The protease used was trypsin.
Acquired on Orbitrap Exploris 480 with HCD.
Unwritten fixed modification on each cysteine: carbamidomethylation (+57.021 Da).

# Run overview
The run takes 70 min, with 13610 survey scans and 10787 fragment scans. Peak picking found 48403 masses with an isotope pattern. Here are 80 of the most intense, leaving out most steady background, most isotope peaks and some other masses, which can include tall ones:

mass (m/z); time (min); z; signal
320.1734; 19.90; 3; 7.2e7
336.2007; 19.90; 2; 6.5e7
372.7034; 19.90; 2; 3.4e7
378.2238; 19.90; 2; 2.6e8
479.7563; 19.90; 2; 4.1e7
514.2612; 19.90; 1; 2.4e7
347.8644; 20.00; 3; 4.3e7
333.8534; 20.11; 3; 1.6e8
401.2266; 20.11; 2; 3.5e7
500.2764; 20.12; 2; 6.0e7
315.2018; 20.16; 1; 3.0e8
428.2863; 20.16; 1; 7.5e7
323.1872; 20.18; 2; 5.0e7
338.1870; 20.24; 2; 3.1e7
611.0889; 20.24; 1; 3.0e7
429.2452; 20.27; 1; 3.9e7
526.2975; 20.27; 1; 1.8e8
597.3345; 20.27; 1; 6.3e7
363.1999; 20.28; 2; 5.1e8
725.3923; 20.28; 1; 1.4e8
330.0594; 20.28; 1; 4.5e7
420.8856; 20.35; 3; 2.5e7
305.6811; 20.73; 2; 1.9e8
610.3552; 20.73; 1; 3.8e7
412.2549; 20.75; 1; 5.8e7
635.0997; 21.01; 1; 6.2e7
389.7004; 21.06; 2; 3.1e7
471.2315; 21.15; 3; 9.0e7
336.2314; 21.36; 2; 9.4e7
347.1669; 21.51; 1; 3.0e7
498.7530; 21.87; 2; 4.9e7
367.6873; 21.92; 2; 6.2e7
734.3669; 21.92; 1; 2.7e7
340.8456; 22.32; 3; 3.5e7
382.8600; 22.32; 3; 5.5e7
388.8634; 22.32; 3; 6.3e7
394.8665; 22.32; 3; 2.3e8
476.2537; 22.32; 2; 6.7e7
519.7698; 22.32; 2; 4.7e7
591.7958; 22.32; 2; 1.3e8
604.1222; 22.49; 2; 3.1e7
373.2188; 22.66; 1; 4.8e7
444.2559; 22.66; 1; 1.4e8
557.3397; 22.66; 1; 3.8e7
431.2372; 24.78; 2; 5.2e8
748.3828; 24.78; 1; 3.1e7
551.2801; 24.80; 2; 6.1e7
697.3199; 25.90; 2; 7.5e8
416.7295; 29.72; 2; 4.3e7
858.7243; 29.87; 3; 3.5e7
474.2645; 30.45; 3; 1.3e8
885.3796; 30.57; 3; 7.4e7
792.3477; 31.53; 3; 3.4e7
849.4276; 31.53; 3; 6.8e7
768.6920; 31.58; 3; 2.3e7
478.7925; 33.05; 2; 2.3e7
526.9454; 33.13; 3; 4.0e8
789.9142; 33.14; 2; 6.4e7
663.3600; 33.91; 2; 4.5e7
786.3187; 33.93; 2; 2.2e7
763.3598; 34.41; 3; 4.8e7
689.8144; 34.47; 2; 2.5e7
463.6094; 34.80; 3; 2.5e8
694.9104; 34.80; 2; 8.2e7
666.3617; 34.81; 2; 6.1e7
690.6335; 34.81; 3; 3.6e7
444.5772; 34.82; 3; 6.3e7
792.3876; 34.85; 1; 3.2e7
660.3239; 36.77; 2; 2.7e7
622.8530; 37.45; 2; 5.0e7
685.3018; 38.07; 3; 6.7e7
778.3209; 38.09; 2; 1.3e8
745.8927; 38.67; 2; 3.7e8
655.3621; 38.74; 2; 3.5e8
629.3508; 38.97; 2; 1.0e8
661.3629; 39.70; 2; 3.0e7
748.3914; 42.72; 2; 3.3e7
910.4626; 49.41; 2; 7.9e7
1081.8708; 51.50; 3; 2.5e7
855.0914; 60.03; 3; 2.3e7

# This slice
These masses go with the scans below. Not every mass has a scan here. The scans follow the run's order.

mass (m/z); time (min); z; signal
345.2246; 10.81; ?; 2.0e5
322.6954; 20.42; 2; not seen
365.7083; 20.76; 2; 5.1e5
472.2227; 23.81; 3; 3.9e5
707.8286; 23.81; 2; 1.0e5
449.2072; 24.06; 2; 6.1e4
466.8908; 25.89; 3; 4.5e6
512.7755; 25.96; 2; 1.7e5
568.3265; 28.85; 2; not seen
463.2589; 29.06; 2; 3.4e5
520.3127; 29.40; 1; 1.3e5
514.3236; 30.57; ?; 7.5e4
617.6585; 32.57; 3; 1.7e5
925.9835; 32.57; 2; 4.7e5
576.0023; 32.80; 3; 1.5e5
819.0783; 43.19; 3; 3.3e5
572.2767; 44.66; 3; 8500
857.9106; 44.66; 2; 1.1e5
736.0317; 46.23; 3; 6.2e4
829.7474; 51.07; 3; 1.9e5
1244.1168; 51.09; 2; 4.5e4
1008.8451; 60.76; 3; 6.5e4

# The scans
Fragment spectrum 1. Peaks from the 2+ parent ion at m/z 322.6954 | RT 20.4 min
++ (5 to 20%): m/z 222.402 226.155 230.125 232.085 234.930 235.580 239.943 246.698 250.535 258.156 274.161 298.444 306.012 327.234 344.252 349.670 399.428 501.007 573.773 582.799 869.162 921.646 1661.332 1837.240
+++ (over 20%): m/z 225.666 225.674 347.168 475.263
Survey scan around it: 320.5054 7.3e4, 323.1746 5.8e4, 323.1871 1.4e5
Peptide call: unknown

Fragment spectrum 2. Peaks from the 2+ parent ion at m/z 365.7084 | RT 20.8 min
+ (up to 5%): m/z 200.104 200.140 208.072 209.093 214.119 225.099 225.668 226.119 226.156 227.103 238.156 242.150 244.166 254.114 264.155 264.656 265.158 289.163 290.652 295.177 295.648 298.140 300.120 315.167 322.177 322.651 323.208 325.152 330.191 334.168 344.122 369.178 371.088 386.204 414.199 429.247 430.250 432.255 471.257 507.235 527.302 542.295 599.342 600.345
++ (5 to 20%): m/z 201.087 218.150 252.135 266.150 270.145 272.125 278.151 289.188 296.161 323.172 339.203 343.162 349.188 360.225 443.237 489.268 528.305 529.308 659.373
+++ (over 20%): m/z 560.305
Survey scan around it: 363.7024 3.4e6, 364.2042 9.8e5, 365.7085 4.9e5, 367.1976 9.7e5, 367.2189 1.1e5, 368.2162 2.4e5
Peptide call: AVAEAAAK
Chance of being right: 0.99
Ion assignments:
- y2-H2O, 200.140
- internal AE, 201.087
- internal AAA, 214.119
- y2, 218.150
- b3, 242.150
- internal AEA-H2O, 254.114
- internal AEA, 272.125
- y3, 289.188
- y7^2+, 330.191
- internal AEAA, 343.162
- y4, 360.225
- y5-H2O, 471.257
- y5, 489.268
- y6-H2O, 542.295
- y6, 560.305
- y7, 659.373

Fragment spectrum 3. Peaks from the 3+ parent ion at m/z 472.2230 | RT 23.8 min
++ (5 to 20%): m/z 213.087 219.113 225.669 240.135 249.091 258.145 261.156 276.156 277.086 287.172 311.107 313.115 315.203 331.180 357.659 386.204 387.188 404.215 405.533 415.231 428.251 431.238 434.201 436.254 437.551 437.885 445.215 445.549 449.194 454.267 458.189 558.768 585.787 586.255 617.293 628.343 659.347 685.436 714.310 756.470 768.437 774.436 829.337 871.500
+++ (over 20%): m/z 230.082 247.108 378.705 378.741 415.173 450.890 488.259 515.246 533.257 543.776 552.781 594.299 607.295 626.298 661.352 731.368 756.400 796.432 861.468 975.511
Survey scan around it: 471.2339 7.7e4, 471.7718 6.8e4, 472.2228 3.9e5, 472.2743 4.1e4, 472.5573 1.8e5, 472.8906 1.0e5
Peptide call: YM[Oxidation]ENSLKEQEK
Chance of being right: 0.99
Ion assignments:
- b2-CH4SO, 247.108
- y2-H2O, 258.145
- y2, 276.156
- b2, 311.107
- y5^2+, 331.180
- y3-H2O, 386.204
- y3-NH3, 387.188
- y3, 404.215
- y7^2+, 431.238
- precursor-CH4SO^3+, 450.890
- y8^2+, 488.259
- y4-H2O, 515.246
- y4, 533.257
- y9-H2O^2+, 543.776
- y9^2+, 552.781
- y10-CH4SO^2+, 594.299
- y10-H2O^2+, 617.293
- y10^2+, 626.298
- y5, 661.352
- y6, 774.436
- y7, 861.468
- y8, 975.511

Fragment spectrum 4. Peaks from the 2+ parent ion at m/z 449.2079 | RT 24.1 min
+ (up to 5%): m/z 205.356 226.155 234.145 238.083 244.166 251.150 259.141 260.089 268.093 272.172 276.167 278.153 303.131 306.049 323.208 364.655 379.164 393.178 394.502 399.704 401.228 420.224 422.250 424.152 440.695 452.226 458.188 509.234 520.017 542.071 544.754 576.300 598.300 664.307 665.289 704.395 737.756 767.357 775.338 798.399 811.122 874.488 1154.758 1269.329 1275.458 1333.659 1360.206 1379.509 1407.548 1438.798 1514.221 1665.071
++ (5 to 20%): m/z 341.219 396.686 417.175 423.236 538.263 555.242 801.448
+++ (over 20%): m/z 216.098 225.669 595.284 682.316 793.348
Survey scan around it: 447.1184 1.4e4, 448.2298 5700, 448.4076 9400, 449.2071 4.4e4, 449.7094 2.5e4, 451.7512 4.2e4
Peptide call: SQSGDFTR
Chance of being right: 0.99
Ion assignments:
- b2, 216.098
- y2-NH3, 259.141
- internal SGD, 260.089
- y2, 276.167
- b3, 303.131
- y7-H2O^2+, 396.686
- y3, 423.236
- precursor-NH3^2+, 440.695
- y4, 538.263
- y5, 595.284
- y6-H2O, 664.307
- y6-NH3, 665.289
- y6, 682.316
- y7-NH3, 793.348

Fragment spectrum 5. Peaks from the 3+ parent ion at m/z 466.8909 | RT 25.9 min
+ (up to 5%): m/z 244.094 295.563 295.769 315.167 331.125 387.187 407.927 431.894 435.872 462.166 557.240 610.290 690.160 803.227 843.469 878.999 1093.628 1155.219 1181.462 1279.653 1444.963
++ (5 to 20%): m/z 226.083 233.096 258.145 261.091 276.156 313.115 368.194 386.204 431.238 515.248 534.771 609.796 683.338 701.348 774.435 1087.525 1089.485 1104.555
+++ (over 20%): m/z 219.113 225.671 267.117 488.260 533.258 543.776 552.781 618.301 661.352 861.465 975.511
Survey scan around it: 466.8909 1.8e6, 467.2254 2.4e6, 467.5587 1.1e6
Against scan 3, this peptide measures about 16.00 Da lighter. Recurring here: that scan's y4, y5, y6, y7, y7^2+, y8, y8^2+ and y9^2+. Moved by the same mass, divided by the ion's charge: that scan's y10^2+ to 618.301.
Peptide call: YMENSLKEQEK
Chance of being right: 0.99
Ion assignments:
- internal EN-H2O, 226.083
- internal ME-CO, 233.096
- internal EN, 244.094
- y2-H2O, 258.145
- internal ME, 261.091
- a2, 267.117
- y2, 276.156
- internal ENS-H2O, 313.115
- internal NSL, 315.167
- internal ENS, 331.125
- y3-H2O, 386.204
- y3-NH3, 387.187
- y7^2+, 431.238
- internal MENS, 462.166
- y8^2+, 488.260
- y4-H2O, 515.248
- y4, 533.258
- y9-H2O^2+, 543.776
- y9^2+, 552.781
- y10^2+, 618.301
- y5, 661.352
- y6, 774.435
- y7, 861.465
- y8, 975.511
- y9-NH3, 1087.525
- y9, 1104.555

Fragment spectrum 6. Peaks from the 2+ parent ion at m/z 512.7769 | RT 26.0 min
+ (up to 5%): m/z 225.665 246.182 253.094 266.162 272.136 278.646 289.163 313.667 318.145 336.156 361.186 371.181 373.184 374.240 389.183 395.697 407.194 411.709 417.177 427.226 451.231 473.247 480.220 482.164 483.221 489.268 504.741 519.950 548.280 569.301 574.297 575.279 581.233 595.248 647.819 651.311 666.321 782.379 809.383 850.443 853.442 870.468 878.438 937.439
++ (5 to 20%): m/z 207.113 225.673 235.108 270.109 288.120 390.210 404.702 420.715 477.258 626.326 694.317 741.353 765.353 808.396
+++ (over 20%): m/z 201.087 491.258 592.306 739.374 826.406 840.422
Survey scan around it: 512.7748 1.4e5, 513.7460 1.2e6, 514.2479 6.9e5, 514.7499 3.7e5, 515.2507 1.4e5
Peptide call: ALVDHDNIK
Chance of being right: 0.99
Ion assignments:
- y5^2+, 313.667
- y6^2+, 371.181
- y3, 374.240
- y7-H2O^2+, 411.709
- y7^2+, 420.715
- y8^2+, 477.258
- internal HDNI, 480.220
- internal DHDN, 482.164
- y4, 489.268
- y5, 626.326
- b6, 651.311
- y6, 741.353
- b7, 765.353
- y7, 840.422
- a8, 850.443
- b8, 878.438

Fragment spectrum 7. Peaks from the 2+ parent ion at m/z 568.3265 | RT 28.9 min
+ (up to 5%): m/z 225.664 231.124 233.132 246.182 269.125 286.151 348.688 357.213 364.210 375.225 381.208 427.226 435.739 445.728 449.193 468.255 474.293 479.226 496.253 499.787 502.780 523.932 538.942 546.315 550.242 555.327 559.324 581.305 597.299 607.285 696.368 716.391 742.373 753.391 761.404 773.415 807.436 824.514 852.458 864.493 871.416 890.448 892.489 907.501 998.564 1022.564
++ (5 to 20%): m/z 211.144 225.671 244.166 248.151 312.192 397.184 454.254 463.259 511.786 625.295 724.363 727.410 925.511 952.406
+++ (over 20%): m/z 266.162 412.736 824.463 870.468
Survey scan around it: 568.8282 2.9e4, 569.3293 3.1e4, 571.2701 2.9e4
Peptide call: LPTPPTREPK
Chance of being right: 0.99
Ion assignments:
- b2, 211.144
- y2, 244.166
- b3, 312.192
- y6^2+, 364.210
- y7^2+, 412.736
- y8-H2O^2+, 454.254
- y8^2+, 463.259
- y9-H2O^2+, 502.780
- y9^2+, 511.786
- precursor-H2O^2+, 559.324
- internal PPTRE, 581.305
- y6, 727.410
- y7-NH3, 807.436
- y7, 824.463
- a8, 864.493
- b8, 892.489
- y8-H2O, 907.501
- y8, 925.511
- y9, 1022.564

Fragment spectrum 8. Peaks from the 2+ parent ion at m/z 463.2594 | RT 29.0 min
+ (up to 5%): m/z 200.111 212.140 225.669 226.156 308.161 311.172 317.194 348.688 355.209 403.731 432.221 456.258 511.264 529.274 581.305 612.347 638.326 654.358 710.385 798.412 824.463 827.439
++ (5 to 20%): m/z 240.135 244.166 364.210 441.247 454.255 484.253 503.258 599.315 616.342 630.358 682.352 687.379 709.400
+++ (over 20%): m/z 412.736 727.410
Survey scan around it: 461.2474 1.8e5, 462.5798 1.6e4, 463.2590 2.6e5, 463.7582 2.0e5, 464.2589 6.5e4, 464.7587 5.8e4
Relative to scan 7, this peptide measures about 210.13 Da lighter. Shared peaks include scan 7's y2, y6, y6^2+, y7 and y7^2+. Moved by the same mass: that scan's b8 to 682.352 (b6 here).
Peptide call: TPPTREPK
Chance of being right: 0.99
Ion assignments:
- y2-H2O, 226.156
- y2, 244.166
- internal PTR, 355.209
- y6^2+, 364.210
- y7-H2O^2+, 403.731
- y7^2+, 412.736
- precursor-H2O^2+, 454.255
- internal PTRE, 484.253
- internal PPTRE, 581.305
- y5-H2O, 612.347
- y5, 630.358
- a6, 654.358
- b6, 682.352
- y6-H2O, 709.400
- y6-NH3, 710.385
- y6, 727.410
- y7, 824.463

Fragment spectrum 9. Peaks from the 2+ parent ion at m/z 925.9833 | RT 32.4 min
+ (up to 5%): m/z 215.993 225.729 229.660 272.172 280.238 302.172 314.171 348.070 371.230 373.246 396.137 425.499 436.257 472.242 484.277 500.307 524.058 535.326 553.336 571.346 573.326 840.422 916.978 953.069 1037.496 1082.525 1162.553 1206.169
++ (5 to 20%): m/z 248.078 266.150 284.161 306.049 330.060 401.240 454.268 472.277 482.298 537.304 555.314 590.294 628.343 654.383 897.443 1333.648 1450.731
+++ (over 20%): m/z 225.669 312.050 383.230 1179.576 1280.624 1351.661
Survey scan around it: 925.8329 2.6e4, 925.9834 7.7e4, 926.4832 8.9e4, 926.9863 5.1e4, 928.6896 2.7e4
Peptide call: VTTVVATPGQGPDRPQEV
Chance of being right: 0.99
Ion assignments:
- b3-H2O, 284.161
- b3, 302.172
- internal TVVA, 371.230
- a4, 373.246
- b4-H2O, 383.230
- b4, 401.240
- y4, 472.242
- b5-H2O, 482.298
- b5, 500.307
- b6-H2O, 553.336
- b6, 571.346
- y11^2+, 590.294
- y5, 628.343
- b7-H2O, 654.383
- y7, 840.422
- y8, 897.443
- precursor-H2O^2+, 916.978
- y10, 1082.525
- y11-NH3, 1162.553
- y11, 1179.576
- y12, 1280.624
- y13-H2O, 1333.648
- y13, 1351.661
- y14, 1450.731

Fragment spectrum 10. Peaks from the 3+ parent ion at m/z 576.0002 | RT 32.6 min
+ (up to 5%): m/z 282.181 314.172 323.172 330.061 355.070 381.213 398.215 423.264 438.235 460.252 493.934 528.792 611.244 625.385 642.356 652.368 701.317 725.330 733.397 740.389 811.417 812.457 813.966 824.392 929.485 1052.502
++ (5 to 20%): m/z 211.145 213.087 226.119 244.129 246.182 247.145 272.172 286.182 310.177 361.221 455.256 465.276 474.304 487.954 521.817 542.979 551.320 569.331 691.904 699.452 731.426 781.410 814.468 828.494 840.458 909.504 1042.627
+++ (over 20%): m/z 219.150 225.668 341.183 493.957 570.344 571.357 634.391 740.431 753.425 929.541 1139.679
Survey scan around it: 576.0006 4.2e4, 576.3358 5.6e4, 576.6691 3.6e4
Peptide call: no reliable match

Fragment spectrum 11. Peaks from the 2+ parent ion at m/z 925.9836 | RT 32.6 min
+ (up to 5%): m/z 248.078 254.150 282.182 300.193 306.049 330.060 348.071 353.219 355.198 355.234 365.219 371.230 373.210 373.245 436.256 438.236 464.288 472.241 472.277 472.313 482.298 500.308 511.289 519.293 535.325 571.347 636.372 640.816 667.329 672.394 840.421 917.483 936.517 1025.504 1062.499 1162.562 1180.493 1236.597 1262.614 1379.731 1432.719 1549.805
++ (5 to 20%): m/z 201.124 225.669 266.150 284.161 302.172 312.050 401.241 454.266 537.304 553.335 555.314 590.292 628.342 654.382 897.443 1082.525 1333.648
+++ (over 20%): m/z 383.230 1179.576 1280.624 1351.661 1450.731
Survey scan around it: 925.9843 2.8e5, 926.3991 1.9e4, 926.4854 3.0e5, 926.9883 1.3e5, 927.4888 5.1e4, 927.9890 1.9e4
Same precursor as scan 9 and at about the same time. Shared peaks include that scan's y7, y8, y10, y11, y11^2+, y12, y13 and y14.
Peptide call: VTTVVATPGQGPDRPQEV
Chance of being right: 0.99
Ion assignments:
- b2, 201.124
- internal TVV-H2O, 282.182
- b3-H2O, 284.161
- internal TVV, 300.193
- b3, 302.172
- internal TVVA, 371.230
- a4, 373.245
- b4-H2O, 383.230
- b4, 401.241
- y4, 472.241
- a5, 472.313
- b5-H2O, 482.298
- b5, 500.308
- b6-H2O, 553.335
- b6, 571.347
- y11^2+, 590.292
- y5, 628.342
- y12^2+, 640.816
- b7-H2O, 654.382
- y13-H2O^2+, 667.329
- b7, 672.394
- y7, 840.421
- y8, 897.443
- b10-H2O, 936.517
- y9, 1025.504
- y10, 1082.525
- y11, 1179.576
- y12-H2O, 1262.614
- y12, 1280.624
- y13-H2O, 1333.648
- y13, 1351.661
- b14, 1379.731
- y14-H2O, 1432.719
- y14, 1450.731
- y15, 1549.805

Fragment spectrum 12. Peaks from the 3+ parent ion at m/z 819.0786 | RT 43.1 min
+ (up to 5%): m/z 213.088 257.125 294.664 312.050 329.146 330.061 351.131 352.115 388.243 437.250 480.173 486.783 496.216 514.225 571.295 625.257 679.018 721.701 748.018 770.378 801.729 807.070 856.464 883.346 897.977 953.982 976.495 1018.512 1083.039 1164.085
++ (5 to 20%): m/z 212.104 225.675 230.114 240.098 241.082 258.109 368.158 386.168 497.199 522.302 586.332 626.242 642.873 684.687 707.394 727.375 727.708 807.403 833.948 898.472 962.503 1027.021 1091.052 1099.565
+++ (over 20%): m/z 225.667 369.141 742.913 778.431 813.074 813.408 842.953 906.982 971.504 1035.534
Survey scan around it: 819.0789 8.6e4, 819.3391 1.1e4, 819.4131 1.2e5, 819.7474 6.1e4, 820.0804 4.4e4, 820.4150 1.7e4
Peptide call: QEQQEQEAAELQAVTAIAEGRR
Chance of being right: 0.99
Ion assignments:
- a2, 230.114
- b2-H2O, 240.098
- b2-NH3, 241.082
- internal QQ, 257.125
- b2, 258.109
- y5^2+, 294.664
- internal QEA, 329.146
- b3-H2O, 368.158
- b3-NH3, 369.141
- b3, 386.168
- y3, 388.243
- y8^2+, 437.250
- y9^2+, 486.783
- b4-H2O, 496.216
- b4-NH3, 497.199
- b4, 514.225
- y10^2+, 522.302
- y5-NH3, 571.295
- y11^2+, 586.332
- b5-H2O, 625.257
- b5-NH3, 626.242
- y12^2+, 642.873
- y13^2+, 707.394
- y14^2+, 742.913
- y15^2+, 778.431
- precursor-H2O^3+, 813.074
- precursor-NH3^3+, 813.408
- y16-H2O^2+, 833.948
- y16^2+, 842.953
- y8-NH3, 856.464
- b7-NH3, 883.346
- y17-H2O^2+, 897.977
- y17-NH3^2+, 898.472
- y17^2+, 906.982
- y18-H2O^2+, 962.503
- y18^2+, 971.504
- y19-NH3^2+, 1027.021
- y19^2+, 1035.534
- y20-NH3^2+, 1091.052
- y20^2+, 1099.565
- y21^2+, 1164.085

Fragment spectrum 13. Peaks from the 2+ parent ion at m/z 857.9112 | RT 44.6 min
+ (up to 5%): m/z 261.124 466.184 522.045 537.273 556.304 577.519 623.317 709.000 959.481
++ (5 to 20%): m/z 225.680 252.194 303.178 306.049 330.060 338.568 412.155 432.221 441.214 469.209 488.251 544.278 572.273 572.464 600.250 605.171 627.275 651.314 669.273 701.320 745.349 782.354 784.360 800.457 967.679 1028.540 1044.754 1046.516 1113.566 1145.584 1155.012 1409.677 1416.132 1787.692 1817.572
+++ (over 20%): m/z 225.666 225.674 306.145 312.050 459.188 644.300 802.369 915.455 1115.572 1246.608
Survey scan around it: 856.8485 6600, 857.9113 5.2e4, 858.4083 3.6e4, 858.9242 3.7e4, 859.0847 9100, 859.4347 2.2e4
Peptide call: TGFYMSLIGTPDEQR
Chance of being right: 0.99
Ion assignments:
- y2, 303.178
- b3, 306.145
- y3, 432.221
- a4, 441.214
- b4, 469.209
- b5, 600.250
- y5-NH3, 627.275
- y5, 644.300
- b6-H2O, 669.273
- y6, 745.349
- b7-H2O, 782.354
- y7-H2O, 784.360
- y7, 802.369
- y8, 915.455
- y9, 1028.540
- y10, 1115.572
- y11, 1246.608
- y12, 1409.677

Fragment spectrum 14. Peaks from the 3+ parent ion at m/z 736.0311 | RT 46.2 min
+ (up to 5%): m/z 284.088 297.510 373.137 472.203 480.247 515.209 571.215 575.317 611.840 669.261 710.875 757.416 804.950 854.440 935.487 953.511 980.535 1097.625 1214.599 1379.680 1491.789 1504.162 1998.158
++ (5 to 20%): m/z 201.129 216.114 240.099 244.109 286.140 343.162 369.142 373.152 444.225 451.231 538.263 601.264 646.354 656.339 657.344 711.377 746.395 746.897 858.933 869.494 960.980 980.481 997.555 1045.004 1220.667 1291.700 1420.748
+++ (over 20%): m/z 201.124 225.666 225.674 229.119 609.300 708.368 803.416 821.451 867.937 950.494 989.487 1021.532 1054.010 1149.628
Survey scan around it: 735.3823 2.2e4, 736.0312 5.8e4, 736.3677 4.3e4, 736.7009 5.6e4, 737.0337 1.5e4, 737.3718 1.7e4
Peptide call: VEGWENAEAAKAEIVASFER
Chance of being right: 0.99
Ion assignments:
- a2, 201.124
- internal GW-CO, 216.114
- b2, 229.119
- internal GW, 244.109
- b3, 286.140
- internal AEAA, 343.162
- internal EGW, 373.152
- y3, 451.231
- y4, 538.263
- y10^2+, 575.317
- b5, 601.264
- y5, 609.300
- y12^2+, 646.354
- y6, 708.368
- y13^2+, 710.875
- y14^2+, 746.395
- y14^2+ 13C, 746.897
- y15^2+, 803.416
- y7, 821.451
- y16-H2O^2+, 858.933
- y16^2+, 867.937
- y8, 950.494
- y17^2+, 960.980
- y18-H2O^2+, 980.481
- y18^2+, 989.487
- y9, 1021.532
- y19-H2O^2+, 1045.004
- y19^2+, 1054.010
- y10, 1149.628
- y11, 1220.667
- y12, 1291.700
- y13, 1420.748
- y14, 1491.789

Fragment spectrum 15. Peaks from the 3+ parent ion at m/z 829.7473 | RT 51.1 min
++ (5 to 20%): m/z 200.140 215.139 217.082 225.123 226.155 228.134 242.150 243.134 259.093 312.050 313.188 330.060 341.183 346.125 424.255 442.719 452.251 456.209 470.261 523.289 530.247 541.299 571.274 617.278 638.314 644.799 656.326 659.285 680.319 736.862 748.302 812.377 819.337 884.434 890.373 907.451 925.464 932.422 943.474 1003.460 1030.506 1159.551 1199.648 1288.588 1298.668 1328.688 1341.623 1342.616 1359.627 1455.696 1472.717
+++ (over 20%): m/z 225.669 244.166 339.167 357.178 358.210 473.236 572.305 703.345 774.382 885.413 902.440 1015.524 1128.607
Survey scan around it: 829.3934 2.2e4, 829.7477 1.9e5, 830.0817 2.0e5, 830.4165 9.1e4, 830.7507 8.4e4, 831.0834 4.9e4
Peptide call: ELNLADSSLSEEALIQAMVDNPK
Chance of being right: 0.99
Ion assignments:
- internal LN-CO, 200.140
- a2, 215.139
- internal SE, 217.082
- b2-H2O, 225.123
- y2-H2O, 226.155
- internal LN, 228.134
- internal IQ, 242.150
- b2, 243.134
- y2, 244.166
- internal EE, 259.093
- internal IQA, 313.188
- b3-H2O, 339.167
- y3-NH3, 341.183
- internal SEE, 346.125
- b3, 357.178
- y3, 358.210
- y8-H2O^2+, 442.719
- b4-H2O, 452.251
- y4-NH3, 456.209
- b4, 470.261
- y4, 473.236
- b5-H2O, 523.289
- b5, 541.299
- y5, 572.305
- b6-H2O, 638.314
- b6, 656.326
- y6, 703.345
- y7, 774.382
- b8-H2O, 812.377
- y8-H2O, 884.434
- y8-NH3, 885.413
- y8, 902.440
- y17-H2O^2+, 907.451
- b9-H2O, 925.464
- b9, 943.474
- y9, 1015.524
- b10, 1030.506
- y10, 1128.607
- b11, 1159.551
- y11, 1199.648
- b12, 1288.588
- y12, 1328.688
- b13-H2O, 1341.623
- b13-H2O 13C, 1342.616
- b13, 1359.627
- b14-NH3, 1455.696
- b14, 1472.717

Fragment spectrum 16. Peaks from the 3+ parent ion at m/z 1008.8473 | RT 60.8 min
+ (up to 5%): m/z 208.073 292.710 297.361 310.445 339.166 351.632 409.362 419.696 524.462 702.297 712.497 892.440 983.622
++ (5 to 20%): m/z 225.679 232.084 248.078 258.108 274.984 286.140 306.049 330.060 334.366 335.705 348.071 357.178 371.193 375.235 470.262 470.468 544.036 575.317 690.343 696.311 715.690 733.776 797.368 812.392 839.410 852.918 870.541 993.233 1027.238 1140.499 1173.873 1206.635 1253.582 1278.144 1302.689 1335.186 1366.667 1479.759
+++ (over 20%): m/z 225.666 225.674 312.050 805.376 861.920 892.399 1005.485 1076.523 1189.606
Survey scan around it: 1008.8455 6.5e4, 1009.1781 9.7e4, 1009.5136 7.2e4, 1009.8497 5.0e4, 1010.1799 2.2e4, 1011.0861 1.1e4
Peptide call: VDAAIEESVIAHMNELLIALSDDAELSR
Chance of being right: 0.90
Ion assignments:
- internal DAA, 258.108
- b3, 286.140
- b4-H2O, 339.166
- b4, 357.178
- internal DAAI, 371.193
- y3, 375.235
- b5, 470.262
- y5, 575.317
- y6, 690.343
- b8-H2O, 797.368
- y7, 805.376
- b16-H2O^2+, 852.918
- b16^2+, 861.920
- y8, 892.399
- y9, 1005.485
- y10, 1076.523
- y11, 1189.606
- y23^2+, 1278.144
- y12, 1302.689
- b13, 1366.667

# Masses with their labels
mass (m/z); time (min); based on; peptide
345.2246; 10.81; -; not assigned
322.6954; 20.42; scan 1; not assigned
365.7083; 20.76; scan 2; AVAEAAAK
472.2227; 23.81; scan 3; YM[Oxidation]ENSLKEQEK
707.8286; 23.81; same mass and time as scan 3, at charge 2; YM[Oxidation]ENSLKEQEK
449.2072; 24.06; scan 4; SQSGDFTR
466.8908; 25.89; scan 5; YMENSLKEQEK
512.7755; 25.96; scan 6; ALVDHDNIK
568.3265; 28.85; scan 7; LPTPPTREPK
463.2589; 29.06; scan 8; TPPTREPK
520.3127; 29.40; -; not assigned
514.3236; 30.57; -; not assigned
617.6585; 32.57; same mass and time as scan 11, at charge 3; VTTVVATPGQGPDRPQEV
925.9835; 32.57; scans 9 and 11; VTTVVATPGQGPDRPQEV
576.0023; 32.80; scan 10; not assigned
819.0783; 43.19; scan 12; QEQQEQEAAELQAVTAIAEGRR
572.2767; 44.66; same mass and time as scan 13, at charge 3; TGFYMSLIGTPDEQR
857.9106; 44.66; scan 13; TGFYMSLIGTPDEQR
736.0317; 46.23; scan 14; VEGWENAEAAKAEIVASFER
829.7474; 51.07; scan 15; ELNLADSSLSEEALIQAMVDNPK
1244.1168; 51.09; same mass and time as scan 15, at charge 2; ELNLADSSLSEEALIQAMVDNPK
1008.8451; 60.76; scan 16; VDAAIEESVIAHMNELLIALSDDAELSR